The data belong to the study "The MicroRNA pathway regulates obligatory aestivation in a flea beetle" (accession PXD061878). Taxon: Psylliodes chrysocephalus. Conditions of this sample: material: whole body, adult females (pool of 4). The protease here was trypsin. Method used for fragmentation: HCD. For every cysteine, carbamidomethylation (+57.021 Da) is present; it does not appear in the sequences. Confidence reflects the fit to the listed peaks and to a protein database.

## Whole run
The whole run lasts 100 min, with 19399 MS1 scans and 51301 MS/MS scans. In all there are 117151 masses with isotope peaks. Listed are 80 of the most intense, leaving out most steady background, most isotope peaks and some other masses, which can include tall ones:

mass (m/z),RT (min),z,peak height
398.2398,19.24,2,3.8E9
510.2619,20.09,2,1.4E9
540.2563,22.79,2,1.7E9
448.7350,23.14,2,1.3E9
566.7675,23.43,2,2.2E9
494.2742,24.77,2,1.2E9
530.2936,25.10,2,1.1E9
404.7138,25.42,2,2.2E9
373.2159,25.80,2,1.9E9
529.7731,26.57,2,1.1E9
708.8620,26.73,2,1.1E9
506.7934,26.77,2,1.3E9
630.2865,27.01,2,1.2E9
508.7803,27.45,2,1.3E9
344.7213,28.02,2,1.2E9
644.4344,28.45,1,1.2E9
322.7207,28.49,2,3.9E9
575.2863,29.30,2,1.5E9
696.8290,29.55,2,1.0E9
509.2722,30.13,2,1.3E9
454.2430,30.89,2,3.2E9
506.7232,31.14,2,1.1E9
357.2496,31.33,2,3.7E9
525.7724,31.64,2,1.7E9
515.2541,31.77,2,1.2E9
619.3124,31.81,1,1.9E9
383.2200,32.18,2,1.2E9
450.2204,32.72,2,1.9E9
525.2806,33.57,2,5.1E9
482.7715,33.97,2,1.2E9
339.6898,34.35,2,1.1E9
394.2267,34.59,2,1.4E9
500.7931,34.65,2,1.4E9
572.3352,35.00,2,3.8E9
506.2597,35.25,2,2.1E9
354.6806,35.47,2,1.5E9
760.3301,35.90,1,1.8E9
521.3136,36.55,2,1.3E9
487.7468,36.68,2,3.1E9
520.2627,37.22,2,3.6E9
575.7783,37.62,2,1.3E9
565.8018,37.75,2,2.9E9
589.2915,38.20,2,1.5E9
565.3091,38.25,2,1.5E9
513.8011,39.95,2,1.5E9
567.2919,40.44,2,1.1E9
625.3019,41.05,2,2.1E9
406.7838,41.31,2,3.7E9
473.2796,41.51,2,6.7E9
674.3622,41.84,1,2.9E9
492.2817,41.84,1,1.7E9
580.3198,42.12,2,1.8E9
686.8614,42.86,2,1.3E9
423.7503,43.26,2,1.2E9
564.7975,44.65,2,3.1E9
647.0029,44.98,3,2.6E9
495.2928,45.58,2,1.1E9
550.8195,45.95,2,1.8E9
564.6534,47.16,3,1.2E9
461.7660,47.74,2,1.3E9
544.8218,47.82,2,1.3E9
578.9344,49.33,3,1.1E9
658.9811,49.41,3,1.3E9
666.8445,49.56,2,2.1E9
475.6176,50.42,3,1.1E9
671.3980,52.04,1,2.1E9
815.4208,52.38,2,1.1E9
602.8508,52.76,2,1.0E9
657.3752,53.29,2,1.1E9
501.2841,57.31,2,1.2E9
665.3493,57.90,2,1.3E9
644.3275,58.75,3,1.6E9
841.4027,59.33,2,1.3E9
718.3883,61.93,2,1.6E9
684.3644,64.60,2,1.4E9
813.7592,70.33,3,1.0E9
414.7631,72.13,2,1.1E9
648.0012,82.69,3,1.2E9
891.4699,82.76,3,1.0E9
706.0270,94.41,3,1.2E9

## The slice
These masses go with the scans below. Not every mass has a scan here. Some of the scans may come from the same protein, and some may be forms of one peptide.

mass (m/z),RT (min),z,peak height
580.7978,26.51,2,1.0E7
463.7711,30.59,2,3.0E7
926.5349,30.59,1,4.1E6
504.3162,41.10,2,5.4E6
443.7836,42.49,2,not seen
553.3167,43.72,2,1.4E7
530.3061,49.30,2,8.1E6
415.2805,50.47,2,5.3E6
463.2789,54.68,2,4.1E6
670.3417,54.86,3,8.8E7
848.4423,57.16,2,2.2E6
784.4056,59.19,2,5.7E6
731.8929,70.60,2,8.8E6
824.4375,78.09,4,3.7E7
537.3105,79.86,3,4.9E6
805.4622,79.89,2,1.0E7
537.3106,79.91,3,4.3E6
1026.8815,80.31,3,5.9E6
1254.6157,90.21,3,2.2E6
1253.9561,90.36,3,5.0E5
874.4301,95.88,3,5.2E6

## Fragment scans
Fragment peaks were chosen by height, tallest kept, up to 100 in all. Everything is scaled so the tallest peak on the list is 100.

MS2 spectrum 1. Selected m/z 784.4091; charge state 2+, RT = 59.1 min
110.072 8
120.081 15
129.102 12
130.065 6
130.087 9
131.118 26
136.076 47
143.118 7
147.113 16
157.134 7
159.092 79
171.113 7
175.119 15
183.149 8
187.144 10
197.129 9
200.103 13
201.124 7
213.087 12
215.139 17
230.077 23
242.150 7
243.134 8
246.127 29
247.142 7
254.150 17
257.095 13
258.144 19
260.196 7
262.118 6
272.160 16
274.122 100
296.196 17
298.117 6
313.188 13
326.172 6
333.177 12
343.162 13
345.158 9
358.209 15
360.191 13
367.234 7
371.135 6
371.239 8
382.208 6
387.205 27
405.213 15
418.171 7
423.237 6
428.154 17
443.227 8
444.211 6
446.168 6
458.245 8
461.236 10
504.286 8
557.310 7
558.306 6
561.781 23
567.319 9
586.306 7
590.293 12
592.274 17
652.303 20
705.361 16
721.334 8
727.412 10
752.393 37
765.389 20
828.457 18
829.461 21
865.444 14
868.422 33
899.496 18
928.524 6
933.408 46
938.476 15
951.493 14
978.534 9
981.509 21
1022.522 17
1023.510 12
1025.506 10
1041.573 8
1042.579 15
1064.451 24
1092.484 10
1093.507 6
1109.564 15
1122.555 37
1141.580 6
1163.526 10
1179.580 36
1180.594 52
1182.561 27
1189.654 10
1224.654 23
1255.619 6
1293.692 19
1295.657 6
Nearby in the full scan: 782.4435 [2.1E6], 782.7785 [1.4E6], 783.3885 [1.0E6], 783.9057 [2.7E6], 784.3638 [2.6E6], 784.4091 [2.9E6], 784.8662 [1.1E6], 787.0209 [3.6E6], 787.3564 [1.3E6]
Candidate sequences:
1) LCIAQIYLMQGEK at M+1, 0.99
Source protein: Signal recognition particle subunit SRP72 (PSYICH_LOCUS4512, A0A9P0CRX6)
Identified fragments:
129.10 y1-H2O
130.09 y1-NH3
136.08 immonium Y
147.11 y1
246.13 a2
258.14 y2-H2O
274.12 b2
313.19 int(IAQ)
333.18 y3
345.16 int(CIA)
387.21 b3
405.21 int(QIY)
443.23 y4-H2O
444.21 y4-NH3
446.17 int(MQGE)
458.25 b4
461.24 y4
558.31 a5
586.31 b5
592.27 y5
705.36 y6
868.42 y7
981.51 y8
1109.56 y9
1180.59 y10
1293.69 y11

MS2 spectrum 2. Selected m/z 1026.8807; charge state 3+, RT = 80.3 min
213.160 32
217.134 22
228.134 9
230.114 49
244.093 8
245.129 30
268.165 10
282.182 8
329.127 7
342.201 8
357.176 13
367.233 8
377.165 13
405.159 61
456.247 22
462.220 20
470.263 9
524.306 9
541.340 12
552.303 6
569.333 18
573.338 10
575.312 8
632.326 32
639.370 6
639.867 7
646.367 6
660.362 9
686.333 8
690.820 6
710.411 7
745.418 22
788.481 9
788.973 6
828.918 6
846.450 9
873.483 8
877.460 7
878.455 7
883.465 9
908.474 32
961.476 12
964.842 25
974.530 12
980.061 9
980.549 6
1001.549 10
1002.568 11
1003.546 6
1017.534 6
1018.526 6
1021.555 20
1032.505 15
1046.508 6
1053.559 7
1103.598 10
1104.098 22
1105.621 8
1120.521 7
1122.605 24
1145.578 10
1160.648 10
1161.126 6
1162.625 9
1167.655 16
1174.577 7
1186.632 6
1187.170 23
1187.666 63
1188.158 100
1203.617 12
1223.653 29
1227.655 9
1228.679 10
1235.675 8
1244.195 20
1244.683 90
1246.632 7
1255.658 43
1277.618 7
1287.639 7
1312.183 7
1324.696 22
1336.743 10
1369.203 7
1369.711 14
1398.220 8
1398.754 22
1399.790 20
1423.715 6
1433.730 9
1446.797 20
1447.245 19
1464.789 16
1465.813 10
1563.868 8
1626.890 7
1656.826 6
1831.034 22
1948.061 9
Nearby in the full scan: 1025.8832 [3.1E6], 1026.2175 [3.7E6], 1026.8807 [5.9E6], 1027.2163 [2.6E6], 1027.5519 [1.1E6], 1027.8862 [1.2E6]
Candidate sequences:
1) VLENIGEDSYKPGIVGALTTLYLGIGEEK, 0.99
Source protein: Signal recognition particle subunit SRP72 (PSYICH_LOCUS4512, A0A9P0CRX6)
Identified fragments:
213.16 b2
228.13 int(VGA)
268.17 int(PGI)
342.20 b3
357.18 int(LEN)
367.23 int(PGIV)
456.25 b4
462.22 y4
470.26 int(LENI)
552.30 b5-NH3
569.33 b5
575.31 y5
632.33 y6
660.36 y12-NH3^2
745.42 y7
908.47 y8
980.06 y19^2
1003.55 y9-H2O
1021.56 y9
1120.52 b10
1122.61 y10
1162.63 y22^2
1223.65 y11
1246.63 y24-H2O^2
1255.66 y24^2
1312.18 y25^2
1336.74 y12
1369.20 y26^2
1369.71 y26^2 iso1
1433.73 y27^2
1446.80 y14-H2O
1464.79 y14
1563.87 y15
1831.03 y18

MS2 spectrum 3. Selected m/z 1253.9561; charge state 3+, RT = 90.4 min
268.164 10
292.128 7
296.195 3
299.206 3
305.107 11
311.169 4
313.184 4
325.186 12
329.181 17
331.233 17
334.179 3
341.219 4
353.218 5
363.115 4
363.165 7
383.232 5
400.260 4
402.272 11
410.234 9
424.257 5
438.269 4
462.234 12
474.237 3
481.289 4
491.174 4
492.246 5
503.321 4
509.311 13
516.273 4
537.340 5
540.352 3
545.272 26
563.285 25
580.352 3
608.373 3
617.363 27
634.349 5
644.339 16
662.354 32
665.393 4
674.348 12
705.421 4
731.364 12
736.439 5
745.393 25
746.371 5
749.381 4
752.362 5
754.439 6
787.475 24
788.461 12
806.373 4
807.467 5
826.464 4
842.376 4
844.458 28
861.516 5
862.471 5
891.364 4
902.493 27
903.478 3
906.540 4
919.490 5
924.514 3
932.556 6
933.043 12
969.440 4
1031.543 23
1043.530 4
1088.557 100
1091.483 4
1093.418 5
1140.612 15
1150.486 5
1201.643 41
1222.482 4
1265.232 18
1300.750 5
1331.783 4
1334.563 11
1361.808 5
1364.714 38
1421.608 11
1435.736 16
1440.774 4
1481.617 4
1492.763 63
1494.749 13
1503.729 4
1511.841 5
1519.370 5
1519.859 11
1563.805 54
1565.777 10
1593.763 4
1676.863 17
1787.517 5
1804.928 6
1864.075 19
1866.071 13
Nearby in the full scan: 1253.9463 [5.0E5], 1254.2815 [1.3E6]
Candidate sequences:
1) TVQYAVSLGGDTDTIACMAGAIAGAYLGEDGINTALAK at M+1, 0.90
Source protein: ADP-ribosylhydrolase ARH3 (PSYICH_LOCUS11639, A0A9P0GF14)
Identified fragments:
292.13 int(QY)
311.17 b3-H2O
329.18 b3
331.23 y3
334.18 int(YAV)
363.12 int(ACM)
363.17 int(QYA)
402.27 y4
462.23 int(VQYA)
474.24 b4-H2O
492.25 b4
503.32 y5
516.27 y10^2
545.27 b5-H2O
563.29 b5
617.36 y6
644.34 b6-H2O
662.35 b6
674.35 y13-NH3^2
731.36 b7-H2O
749.38 b7
787.48 y8
844.46 b8-H2O
862.47 b8
902.49 y9
919.49 b9
1031.54 y10
1088.56 y11
1201.64 y12
1364.71 y13
1435.74 y14
1492.76 y15
1503.73 b15-H2O
1563.81 y16
1676.86 y17
1804.93 y19

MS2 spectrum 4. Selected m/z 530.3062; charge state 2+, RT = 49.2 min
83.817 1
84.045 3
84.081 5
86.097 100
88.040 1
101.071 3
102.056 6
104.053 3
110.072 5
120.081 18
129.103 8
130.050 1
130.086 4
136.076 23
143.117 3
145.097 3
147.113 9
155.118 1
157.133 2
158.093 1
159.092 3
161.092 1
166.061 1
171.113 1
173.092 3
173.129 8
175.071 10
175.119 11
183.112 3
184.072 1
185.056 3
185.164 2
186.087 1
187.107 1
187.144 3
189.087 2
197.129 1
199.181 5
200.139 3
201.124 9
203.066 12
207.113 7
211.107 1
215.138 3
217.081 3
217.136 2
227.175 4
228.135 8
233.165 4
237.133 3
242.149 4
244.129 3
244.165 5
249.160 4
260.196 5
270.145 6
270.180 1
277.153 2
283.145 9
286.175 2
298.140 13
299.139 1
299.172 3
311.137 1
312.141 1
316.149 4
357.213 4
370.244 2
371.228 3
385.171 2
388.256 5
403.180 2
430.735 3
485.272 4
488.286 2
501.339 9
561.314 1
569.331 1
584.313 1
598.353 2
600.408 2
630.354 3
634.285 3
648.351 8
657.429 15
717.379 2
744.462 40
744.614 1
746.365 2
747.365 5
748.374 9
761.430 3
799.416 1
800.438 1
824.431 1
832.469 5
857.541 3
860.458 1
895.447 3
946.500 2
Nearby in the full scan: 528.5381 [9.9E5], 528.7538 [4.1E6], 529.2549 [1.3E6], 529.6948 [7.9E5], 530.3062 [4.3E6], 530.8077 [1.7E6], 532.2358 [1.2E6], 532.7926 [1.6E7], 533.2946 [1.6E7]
Candidate sequences:
1) INALSLICR, 0.80
Source protein: Serine/threonine-protein phosphatase (PSYICH_LOCUS7956, A0A9P0CVL6), if the peptide is right
Identified fragments:
86.10 immonium L/I
158.09 y1-NH3
175.12 y1
200.14 a2
211.11 b2-NH3
228.14 b2
299.17 b3
561.31 y4
648.35 y5
761.43 y6
832.47 y7
946.50 y8

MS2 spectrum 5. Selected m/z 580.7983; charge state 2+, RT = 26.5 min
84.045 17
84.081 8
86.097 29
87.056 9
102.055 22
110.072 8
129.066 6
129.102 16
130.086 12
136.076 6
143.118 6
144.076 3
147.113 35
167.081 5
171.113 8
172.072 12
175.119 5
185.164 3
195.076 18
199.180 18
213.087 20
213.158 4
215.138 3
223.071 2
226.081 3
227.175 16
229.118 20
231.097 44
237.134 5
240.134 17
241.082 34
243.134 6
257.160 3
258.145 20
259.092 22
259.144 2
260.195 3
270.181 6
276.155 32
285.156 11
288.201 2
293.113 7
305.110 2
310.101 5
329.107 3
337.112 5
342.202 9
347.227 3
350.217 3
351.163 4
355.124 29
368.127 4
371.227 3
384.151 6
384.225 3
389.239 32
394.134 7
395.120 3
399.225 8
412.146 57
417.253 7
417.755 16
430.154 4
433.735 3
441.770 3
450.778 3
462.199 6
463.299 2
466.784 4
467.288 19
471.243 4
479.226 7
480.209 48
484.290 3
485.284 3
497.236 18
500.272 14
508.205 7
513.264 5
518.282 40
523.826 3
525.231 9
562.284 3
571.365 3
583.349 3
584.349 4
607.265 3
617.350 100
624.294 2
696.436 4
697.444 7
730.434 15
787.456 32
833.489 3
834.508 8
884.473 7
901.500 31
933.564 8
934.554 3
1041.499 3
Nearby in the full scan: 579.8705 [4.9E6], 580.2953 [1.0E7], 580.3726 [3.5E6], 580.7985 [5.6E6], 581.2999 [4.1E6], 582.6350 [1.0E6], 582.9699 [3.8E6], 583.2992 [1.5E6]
Candidate sequences: not identified

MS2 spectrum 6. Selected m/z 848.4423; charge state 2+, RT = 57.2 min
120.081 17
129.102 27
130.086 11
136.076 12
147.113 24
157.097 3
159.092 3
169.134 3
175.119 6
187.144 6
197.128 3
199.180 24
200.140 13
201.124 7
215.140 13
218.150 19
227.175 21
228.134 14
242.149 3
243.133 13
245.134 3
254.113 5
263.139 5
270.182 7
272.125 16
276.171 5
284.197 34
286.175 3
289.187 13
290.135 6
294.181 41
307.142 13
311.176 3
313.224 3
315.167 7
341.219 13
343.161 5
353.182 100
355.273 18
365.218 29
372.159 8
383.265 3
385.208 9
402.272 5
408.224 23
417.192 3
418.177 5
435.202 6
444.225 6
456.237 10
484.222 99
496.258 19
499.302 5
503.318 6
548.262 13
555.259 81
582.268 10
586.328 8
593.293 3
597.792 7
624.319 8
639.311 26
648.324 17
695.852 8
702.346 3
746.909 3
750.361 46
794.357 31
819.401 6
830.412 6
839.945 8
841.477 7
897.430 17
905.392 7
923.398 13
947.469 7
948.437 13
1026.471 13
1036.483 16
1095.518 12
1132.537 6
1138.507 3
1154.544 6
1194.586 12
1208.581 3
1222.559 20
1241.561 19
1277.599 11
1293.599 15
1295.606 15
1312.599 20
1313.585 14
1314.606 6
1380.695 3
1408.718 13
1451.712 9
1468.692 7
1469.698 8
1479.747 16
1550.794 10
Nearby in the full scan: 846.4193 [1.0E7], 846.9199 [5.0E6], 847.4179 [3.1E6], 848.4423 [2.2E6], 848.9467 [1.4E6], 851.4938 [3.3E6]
Candidate sequences:
1) ILGVASQEFPAFQCK at M+1, 0.90
Source protein: Signal recognition particle subunit SRP72 (PSYICH_LOCUS4512, A0A9P0CRX6)
Identified fragments:
120.08 immonium F
129.10 y1-H2O
130.09 y1-NH3
147.11 y1
199.18 a2
227.18 b2
228.13 int(GVA)
270.18 int(LGV)
284.20 b3
307.14 y2
315.17 int(GVAS)
341.22 int(LGVA)
355.27 a4
383.27 b4
417.19 y3-H2O
418.18 y3-NH3
435.20 y3
444.23 int(PAFQ)
582.27 y4
750.36 y6
897.43 y7
1026.47 y8
1241.56 y10
1312.60 y11
1468.69 y13
1469.70 y13 iso1

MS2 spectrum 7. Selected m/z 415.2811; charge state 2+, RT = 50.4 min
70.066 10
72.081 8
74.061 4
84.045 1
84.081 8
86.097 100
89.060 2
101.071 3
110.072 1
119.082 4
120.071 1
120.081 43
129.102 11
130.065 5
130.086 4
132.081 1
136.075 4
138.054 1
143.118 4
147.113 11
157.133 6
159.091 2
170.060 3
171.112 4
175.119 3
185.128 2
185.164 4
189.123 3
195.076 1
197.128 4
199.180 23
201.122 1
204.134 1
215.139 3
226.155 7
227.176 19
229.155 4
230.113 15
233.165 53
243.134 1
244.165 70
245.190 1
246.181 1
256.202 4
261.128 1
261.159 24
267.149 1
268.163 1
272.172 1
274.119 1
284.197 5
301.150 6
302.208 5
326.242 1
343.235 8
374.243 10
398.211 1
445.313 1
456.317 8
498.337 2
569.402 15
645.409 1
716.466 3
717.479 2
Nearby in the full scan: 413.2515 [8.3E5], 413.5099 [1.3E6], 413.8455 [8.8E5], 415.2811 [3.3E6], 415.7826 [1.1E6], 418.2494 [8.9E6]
Candidate sequences:
1) LFILVPK, 0.99
Source protein: Stimulator of interferon genes protein (PSYICH_LOCUS6411, A0A9P0CRF8)
Identified fragments:
70.07 immonium P
72.08 immonium V
84.08 immonium K-NH3
86.10 immonium L/I
120.08 immonium F
129.10 y1-H2O
130.09 y1-NH3
147.11 y1
197.13 int(VP)
199.18 int(IL-CO)
226.16 y2-H2O
227.18 int(IL)
233.17 a2
244.17 y2
261.16 b2
326.24 int(ILV)
343.24 y3
374.24 b3
456.32 y4
569.40 y5
716.47 y6

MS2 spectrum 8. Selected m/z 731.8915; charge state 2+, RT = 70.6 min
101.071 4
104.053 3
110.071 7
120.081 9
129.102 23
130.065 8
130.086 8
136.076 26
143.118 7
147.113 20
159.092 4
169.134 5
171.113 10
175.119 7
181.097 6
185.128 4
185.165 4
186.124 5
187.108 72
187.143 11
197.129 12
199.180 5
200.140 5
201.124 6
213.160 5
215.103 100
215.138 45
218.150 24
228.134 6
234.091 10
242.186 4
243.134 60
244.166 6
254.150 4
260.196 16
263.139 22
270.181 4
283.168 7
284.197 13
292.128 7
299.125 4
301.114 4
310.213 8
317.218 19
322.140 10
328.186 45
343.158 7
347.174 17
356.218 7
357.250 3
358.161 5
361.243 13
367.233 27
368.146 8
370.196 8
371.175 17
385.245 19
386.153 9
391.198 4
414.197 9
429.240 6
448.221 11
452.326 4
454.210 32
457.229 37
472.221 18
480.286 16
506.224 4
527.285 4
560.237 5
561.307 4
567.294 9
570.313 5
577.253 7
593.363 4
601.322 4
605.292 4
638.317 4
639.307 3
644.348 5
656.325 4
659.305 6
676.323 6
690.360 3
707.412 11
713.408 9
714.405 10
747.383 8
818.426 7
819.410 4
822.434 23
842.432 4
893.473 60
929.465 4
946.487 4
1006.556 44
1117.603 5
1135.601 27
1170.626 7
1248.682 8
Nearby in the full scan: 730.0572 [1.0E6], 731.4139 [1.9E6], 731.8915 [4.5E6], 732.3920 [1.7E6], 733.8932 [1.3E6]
Candidate sequences:
1) DVLEIADNLYVAK, 0.99
Source protein: ADP-ribosylhydrolase ARH3 (PSYICH_LOCUS11639, A0A9P0GF14)
Identified fragments:
129.10 y1-H2O
130.09 y1-NH3
136.08 immonium Y
143.12 int(VA-CO)
147.11 y1
171.11 int(VA)
185.13 int(IA)
185.17 int(VL-CO)
187.11 a2
200.14 y2-H2O
201.12 y2-NH3
213.16 int(VL)
215.10 b2
215.14 int(LE-CO)
218.15 y2
228.13 int(NL)
243.13 int(LE)
263.14 int(YV)
301.11 int(ADN)
317.22 y3
328.19 b3
343.16 int(DNL)
356.22 int(LEI)
391.20 int(NLY)
414.20 int(IADN)
457.23 b4
480.29 y4
506.22 int(DNLY)
570.31 b5
593.36 y5
707.41 y6
822.43 y7
893.47 y8
1006.56 y9
1135.60 y10
1248.68 y11

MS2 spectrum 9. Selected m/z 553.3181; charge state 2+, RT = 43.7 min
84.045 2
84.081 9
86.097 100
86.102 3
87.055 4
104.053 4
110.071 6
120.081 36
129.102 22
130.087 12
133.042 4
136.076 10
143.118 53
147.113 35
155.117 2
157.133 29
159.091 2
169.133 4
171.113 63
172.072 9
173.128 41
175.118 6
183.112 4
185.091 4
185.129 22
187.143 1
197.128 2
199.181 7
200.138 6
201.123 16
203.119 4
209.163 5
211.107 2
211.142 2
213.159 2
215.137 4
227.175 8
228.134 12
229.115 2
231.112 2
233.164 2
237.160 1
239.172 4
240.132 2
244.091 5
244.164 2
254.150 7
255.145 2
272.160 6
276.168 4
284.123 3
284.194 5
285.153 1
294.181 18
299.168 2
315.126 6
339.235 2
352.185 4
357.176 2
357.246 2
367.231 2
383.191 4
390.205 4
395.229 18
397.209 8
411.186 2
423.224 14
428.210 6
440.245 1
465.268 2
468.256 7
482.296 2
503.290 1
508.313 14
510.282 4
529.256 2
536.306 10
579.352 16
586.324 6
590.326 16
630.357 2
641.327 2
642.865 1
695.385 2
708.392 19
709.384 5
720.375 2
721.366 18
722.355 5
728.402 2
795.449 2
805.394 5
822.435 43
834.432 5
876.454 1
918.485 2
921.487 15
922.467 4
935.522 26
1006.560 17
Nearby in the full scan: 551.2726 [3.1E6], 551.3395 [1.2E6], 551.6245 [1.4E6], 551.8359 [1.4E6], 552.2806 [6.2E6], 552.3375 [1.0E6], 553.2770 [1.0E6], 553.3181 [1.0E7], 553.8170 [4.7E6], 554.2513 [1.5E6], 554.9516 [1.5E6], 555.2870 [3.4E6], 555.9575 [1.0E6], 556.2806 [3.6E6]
Candidate sequences:
1) VALNEALTFK, 0.99
Source protein: Signal recognition particle subunit SRP72 (PSYICH_LOCUS4512, A0A9P0CRX6)
Identified fragments:
84.05 immonium E-H2O
84.08 immonium K-NH3
86.10 immonium L/I
87.06 immonium N
120.08 immonium F
129.10 y1-H2O
130.09 y1-NH3
143.12 a2
147.11 y1
171.11 b2
187.14 int(LT-CO)
197.13 int(LT-H2O)
200.14 int(LN-CO)
215.14 int(LT)
228.13 int(LN)
244.09 int(NE)
284.19 b3
294.18 y2
357.18 int(LNE)
395.23 y3
508.31 y4
579.35 y5
708.39 y6
822.44 y7
918.49 y8-NH3
935.52 y8
1006.56 y9
Probable second peptide in the scan: ALSLMSLSQR/2 at m/z 553.30, with y1 175.12, b2 185.13, b3 272.16, y4 503.29, y5 590.33, y6 721.37, y8 921.49

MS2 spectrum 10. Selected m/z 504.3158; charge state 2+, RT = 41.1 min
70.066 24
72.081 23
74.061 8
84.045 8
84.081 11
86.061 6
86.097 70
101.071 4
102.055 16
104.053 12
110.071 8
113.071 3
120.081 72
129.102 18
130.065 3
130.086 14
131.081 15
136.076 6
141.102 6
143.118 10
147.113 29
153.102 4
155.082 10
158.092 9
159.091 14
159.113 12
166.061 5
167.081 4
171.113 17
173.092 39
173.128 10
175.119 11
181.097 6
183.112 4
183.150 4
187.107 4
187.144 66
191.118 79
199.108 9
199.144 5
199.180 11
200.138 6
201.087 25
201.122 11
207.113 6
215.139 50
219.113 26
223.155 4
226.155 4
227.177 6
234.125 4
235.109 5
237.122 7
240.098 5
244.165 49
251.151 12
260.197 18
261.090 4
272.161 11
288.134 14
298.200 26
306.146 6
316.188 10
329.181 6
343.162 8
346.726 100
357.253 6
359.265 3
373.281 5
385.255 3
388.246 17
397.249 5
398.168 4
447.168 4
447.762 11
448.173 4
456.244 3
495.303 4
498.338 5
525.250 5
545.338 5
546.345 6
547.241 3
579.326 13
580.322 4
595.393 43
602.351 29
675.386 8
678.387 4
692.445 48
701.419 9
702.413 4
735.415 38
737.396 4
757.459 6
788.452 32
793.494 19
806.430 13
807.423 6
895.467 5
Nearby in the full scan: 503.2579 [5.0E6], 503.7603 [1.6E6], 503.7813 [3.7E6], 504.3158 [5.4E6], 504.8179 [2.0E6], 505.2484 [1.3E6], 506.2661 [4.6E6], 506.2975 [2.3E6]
Candidate sequences:
1) TLTPPIIPR, 0.99
Source protein: cGMP-dependent protein kinase (PSYICH_LOCUS9350, A0A9P0D0T9)
Identified fragments:
70.07 immonium P
74.06 a1
86.10 immonium L/I
158.09 y1-NH3
175.12 y1
187.14 a2
215.14 b2
298.20 y5^2
316.19 b3
346.73 y6^2
385.26 y3
388.25 y7-H2O^2
397.25 y7^2
498.34 y4
595.39 y5
692.45 y6
793.49 y7

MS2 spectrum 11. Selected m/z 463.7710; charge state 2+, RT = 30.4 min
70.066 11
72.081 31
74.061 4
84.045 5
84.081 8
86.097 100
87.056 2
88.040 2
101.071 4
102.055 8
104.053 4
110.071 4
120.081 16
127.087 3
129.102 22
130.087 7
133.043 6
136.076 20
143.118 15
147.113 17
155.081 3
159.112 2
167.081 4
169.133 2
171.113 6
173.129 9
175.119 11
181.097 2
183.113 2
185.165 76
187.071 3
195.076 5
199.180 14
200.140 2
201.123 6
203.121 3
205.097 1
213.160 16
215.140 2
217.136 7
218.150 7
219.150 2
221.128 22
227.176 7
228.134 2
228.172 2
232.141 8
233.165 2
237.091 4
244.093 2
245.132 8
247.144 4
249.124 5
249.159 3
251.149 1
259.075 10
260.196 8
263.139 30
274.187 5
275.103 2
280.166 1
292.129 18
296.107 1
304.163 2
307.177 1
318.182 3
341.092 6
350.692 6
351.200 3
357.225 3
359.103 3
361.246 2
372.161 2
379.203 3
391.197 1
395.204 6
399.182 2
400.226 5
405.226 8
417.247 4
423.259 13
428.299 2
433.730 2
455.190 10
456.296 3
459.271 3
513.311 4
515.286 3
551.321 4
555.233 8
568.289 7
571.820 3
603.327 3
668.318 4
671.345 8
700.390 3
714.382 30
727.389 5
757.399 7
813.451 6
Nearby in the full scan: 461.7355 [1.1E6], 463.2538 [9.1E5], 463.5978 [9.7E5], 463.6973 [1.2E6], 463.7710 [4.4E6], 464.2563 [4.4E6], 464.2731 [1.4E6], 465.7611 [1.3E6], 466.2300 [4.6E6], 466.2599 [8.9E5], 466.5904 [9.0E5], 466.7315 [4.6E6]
Candidate sequences:
1) LVYQYLK, 0.99
Source protein: Large ribosomal subunit protein eL34 (PSYICH_LOCUS10294, A0A9P0CVB1)
Identified fragments:
72.08 immonium V
84.05 immonium Q-NH3
84.08 immonium K-NH3
86.10 immonium L/I
101.07 immonium Q
129.10 y1-H2O
130.09 y1-NH3
136.08 immonium Y
147.11 y1
185.17 a2
213.16 b2
260.20 y2
263.14 int(VY)
292.13 int(YQ)
391.20 int(VYQ)
423.26 y3
455.19 int(YQY)
551.32 y4
714.38 y5
813.45 y6

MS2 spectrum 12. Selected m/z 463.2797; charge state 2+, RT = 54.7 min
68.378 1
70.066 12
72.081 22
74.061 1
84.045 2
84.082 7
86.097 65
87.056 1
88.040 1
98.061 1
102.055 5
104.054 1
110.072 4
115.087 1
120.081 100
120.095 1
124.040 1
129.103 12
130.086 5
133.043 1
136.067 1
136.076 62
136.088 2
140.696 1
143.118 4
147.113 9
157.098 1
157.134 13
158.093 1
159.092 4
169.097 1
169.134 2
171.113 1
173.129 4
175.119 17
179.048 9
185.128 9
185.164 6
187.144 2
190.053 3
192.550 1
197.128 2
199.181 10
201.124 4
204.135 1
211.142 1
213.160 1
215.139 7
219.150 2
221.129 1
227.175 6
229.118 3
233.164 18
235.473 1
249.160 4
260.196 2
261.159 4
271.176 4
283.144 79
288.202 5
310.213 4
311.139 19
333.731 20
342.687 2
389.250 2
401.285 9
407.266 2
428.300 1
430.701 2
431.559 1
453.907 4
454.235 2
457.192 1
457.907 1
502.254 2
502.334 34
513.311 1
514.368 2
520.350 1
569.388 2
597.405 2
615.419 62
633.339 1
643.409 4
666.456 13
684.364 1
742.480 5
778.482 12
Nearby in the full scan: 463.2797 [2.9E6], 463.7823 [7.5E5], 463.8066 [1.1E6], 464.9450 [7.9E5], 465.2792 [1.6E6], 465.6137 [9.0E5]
Candidate sequences:
1) FYLTLIR, 0.85
2) FYITLLR, 0.10
Mass alone cannot separate the I and L versions.
Source protein: Stimulator of interferon genes protein (PSYICH_LOCUS6411, A0A9P0CRF8)
Identified fragments (first sequence):
74.06 immonium T
86.10 immonium L/I
120.08 immonium F
136.08 immonium Y
158.09 y1-NH3
175.12 y1
187.14 int(LT-CO)
197.13 int(LT-H2O)
199.18 int(LI-CO)
215.14 int(LT)
227.18 int(LI)
271.18 y2-NH3
283.14 a2
288.20 y2
311.14 b2
401.29 y3
502.33 y4
597.41 y5-H2O
615.42 y5
778.48 y6

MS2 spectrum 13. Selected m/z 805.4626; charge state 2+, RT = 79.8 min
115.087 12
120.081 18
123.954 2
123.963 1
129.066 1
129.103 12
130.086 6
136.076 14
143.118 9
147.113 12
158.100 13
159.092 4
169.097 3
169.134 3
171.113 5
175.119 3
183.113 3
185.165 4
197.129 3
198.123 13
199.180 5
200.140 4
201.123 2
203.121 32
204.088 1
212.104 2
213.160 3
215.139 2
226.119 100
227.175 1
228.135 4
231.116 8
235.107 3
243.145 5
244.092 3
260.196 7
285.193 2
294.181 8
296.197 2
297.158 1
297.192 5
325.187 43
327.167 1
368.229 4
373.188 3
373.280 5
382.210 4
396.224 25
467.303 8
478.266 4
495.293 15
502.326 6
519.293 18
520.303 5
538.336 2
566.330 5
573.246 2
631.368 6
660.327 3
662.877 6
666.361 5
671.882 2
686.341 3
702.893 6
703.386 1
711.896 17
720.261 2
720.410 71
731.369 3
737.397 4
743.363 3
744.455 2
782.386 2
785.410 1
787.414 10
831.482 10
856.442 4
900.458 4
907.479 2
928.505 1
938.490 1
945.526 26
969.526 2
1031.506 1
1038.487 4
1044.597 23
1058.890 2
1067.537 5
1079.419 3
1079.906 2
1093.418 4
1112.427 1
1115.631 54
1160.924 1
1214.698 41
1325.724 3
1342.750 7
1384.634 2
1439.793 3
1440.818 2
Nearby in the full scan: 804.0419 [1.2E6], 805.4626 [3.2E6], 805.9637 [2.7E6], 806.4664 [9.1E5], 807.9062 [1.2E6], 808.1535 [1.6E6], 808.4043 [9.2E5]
Candidate sequences:
1) GLPQVAVNSLEELLK, 0.99
Source protein: Signal recognition particle subunit SRP72 (PSYICH_LOCUS4512, A0A9P0CRX6)
Identified fragments:
129.10 y1-H2O
130.09 y1-NH3
143.12 a2
147.11 y1
171.11 b2
183.11 int(SL-H2O)
198.12 int(PQ-CO)
199.18 int(LL-CO)
200.14 int(QV-CO)
201.12 int(SL)
226.12 int(PQ)
227.18 int(LL)
228.14 int(QV)
260.20 y2
325.19 int(PQV)
368.23 a4
373.28 y3
396.22 b4
478.27 b5-NH3
495.29 b5
502.33 y4
538.34 a6
566.33 b6
631.37 y5
662.88 y12-H2O^2
671.88 y12^2
711.90 y13-NH3^2
720.41 y13^2
744.46 y6
831.48 y7
928.51 y8-NH3
945.53 y8
1044.60 y9
1115.63 y10
1214.70 y11
1325.72 y12-NH3
1342.75 y12

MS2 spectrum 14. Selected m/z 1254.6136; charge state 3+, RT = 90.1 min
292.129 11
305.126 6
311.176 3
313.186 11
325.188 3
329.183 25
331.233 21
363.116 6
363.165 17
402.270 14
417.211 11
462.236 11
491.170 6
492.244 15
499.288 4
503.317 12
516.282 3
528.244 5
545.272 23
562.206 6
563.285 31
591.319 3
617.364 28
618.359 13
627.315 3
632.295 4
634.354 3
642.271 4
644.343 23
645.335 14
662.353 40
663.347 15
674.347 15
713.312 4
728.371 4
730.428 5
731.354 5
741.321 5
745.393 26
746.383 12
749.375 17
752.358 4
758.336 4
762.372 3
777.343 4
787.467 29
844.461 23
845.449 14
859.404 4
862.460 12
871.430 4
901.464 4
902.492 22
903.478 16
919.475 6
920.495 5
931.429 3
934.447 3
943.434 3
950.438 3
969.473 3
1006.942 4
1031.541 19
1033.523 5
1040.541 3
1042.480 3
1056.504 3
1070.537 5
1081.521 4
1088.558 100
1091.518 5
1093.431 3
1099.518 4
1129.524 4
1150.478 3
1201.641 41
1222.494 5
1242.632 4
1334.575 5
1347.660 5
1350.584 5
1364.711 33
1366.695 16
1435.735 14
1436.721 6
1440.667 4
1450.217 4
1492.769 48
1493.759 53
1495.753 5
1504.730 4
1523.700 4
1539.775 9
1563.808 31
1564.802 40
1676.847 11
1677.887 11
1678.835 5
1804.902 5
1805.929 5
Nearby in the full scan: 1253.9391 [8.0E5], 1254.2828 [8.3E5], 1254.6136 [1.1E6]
Candidate sequences:
1) TVQYAVSLGGDTDTIACMAGAIAGAYLGEDGINTALAK at M+3, 0.99
Source protein: ADP-ribosylhydrolase ARH3 (PSYICH_LOCUS11639, A0A9P0GF14)
Identified fragments:
292.13 int(QY)
311.18 b3-H2O
313.19 int(AGAI)
329.18 b3
331.23 y3
363.12 int(ACM)
363.17 int(QYA)
402.27 y4
462.24 int(VQYA)
492.24 b4
503.32 y5
516.28 y10^2
545.27 b5-H2O
563.29 b5
617.36 y6
634.35 a6
644.34 b6-H2O
645.34 b6-NH3
662.35 b6
674.35 y13-NH3^2
749.38 b7
787.47 y8
844.46 b8-H2O
845.45 b8-NH3
862.46 b8
901.46 b9-H2O
902.49 y9
919.48 b9
1031.54 y10
1070.54 y11-H2O
1088.56 y11
1091.52 b11
1201.64 y12
1347.66 y13-NH3
1364.71 y13
1435.74 y14
1440.67 y30-NH3^2
1492.77 y15
1504.73 b15-NH3
1563.81 y16
1564.80 y16 iso1

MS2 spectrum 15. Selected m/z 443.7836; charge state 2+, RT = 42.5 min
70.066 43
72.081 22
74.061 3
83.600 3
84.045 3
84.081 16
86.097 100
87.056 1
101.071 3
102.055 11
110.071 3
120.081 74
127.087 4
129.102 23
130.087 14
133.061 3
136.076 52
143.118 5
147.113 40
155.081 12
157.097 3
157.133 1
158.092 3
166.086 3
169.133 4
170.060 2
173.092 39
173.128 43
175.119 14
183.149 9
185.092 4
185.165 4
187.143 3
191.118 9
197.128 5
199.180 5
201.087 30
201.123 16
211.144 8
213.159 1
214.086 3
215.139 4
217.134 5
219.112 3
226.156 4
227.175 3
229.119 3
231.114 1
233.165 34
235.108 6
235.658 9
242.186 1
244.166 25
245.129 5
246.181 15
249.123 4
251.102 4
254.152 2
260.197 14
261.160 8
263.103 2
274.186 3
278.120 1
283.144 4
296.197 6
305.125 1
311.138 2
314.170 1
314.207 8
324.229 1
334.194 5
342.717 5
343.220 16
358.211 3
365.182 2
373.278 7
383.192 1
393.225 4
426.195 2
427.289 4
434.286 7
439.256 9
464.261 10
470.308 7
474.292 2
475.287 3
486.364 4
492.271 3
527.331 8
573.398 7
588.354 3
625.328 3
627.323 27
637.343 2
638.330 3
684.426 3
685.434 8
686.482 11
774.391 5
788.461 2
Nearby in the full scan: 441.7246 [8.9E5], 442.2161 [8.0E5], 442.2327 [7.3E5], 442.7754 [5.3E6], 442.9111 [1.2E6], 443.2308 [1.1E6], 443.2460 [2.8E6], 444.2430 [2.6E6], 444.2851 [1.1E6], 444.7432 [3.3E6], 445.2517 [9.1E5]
Candidate sequences:
1) AELSIILK, 0.98
Source protein: Uncharacterized protein (PSYICH_LOCUS13041, A0A9P0DB07)
Identified fragments:
84.05 immonium E-H2O
84.08 immonium K-NH3
86.10 immonium L/I
102.06 immonium E
129.10 y1-H2O
130.09 y1-NH3
147.11 y1
173.09 a2
201.09 b2
242.19 y2-H2O
260.20 y2
296.20 int(LSI-H2O)
314.17 b3
314.21 int(LSI)
373.28 y3
383.19 b4-H2O
427.29 int(LSII)
486.36 y4
573.40 y5
686.48 y6

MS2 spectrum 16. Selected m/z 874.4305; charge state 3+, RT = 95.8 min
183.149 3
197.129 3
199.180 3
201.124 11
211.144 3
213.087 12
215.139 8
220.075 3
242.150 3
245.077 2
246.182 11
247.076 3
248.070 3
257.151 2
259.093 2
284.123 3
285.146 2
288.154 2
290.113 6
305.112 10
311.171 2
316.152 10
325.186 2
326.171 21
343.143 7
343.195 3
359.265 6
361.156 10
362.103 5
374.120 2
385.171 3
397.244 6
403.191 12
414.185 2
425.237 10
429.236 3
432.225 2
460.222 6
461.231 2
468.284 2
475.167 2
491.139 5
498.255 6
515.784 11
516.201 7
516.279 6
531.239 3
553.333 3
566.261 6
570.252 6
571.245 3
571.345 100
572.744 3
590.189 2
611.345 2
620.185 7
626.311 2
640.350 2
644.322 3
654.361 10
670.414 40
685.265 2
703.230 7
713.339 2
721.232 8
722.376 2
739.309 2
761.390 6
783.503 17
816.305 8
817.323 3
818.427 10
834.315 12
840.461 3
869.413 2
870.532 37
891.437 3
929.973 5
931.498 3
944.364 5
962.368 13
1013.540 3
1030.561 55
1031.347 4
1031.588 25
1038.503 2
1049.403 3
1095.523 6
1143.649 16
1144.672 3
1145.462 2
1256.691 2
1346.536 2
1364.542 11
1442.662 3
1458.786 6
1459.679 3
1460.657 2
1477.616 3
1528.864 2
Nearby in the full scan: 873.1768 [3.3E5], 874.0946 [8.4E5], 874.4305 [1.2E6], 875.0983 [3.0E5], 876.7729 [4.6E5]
Candidate sequences: not identified

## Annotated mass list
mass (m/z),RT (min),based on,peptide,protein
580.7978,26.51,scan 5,unassigned,-
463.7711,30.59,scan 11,LVYQYLK,Large ribosomal subunit protein eL34 (A0A9P0CVB1)
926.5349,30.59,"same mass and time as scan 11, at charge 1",LVYQYLK,Large ribosomal subunit protein eL34 (A0A9P0CVB1)
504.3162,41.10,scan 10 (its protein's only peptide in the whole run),TLTPPIIPR,cGMP-dependent protein kinase (A0A9P0D0T9) (rests on one peptide)
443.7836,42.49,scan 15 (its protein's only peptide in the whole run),AELSIILK,Uncharacterized protein (A0A9P0DB07) (rests on one peptide)
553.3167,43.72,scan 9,VALNEALTFK,Signal recognition particle subunit SRP72 (A0A9P0CRX6)
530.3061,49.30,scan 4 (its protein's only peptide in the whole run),INALSLICR (uncertain),"Serine/threonine-protein phosphatase (A0A9P0CVL6), if the peptide is right (rests on one peptide)"
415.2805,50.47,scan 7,LFILVPK,Stimulator of interferon genes protein (A0A9P0CRF8)
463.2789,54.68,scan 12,FYLTLIR,Stimulator of interferon genes protein (A0A9P0CRF8)
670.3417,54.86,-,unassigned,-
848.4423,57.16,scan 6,ILGVASQEFPAFQCK at M+1,Signal recognition particle subunit SRP72 (A0A9P0CRX6)
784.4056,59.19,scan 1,LCIAQIYLMQGEK at M+1,Signal recognition particle subunit SRP72 (A0A9P0CRX6)
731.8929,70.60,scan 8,DVLEIADNLYVAK,ADP-ribosylhydrolase ARH3 (A0A9P0GF14)
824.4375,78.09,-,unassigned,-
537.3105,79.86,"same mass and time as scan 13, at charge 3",GLPQVAVNSLEELLK,Signal recognition particle subunit SRP72 (A0A9P0CRX6)
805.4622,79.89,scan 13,GLPQVAVNSLEELLK,Signal recognition particle subunit SRP72 (A0A9P0CRX6)
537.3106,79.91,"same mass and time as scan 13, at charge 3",GLPQVAVNSLEELLK,Signal recognition particle subunit SRP72 (A0A9P0CRX6)
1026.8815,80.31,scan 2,VLENIGEDSYKPGIVGALTTLYLGIGEEK,Signal recognition particle subunit SRP72 (A0A9P0CRX6)
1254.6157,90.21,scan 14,TVQYAVSLGGDTDTIACMAGAIAGAYLGEDGINTALAK at M+3,ADP-ribosylhydrolase ARH3 (A0A9P0GF14)
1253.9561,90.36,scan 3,TVQYAVSLGGDTDTIACMAGAIAGAYLGEDGINTALAK at M+1,ADP-ribosylhydrolase ARH3 (A0A9P0GF14)
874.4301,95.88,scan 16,unassigned,-

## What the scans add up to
- Scans 1, 2, 6, 9 and 13: 5 peptides of Signal recognition particle subunit SRP72 (PSYICH_LOCUS4512, A0A9P0CRX6). These scans cover residues 37-51, 285-294, 372-384, 390-418 and 456-470 of its 651 residues.
- Scans 3, 8 and 14: 2 peptides of ADP-ribosylhydrolase ARH3 (PSYICH_LOCUS11639, A0A9P0GF14). These scans cover residues 306-343 and 350-362 of its 367 residues.
- Scans 7 and 12: 2 peptides of Stimulator of interferon genes protein (PSYICH_LOCUS6411, A0A9P0CRF8). These scans cover residues 244-250 and 340-346 of its 395 residues.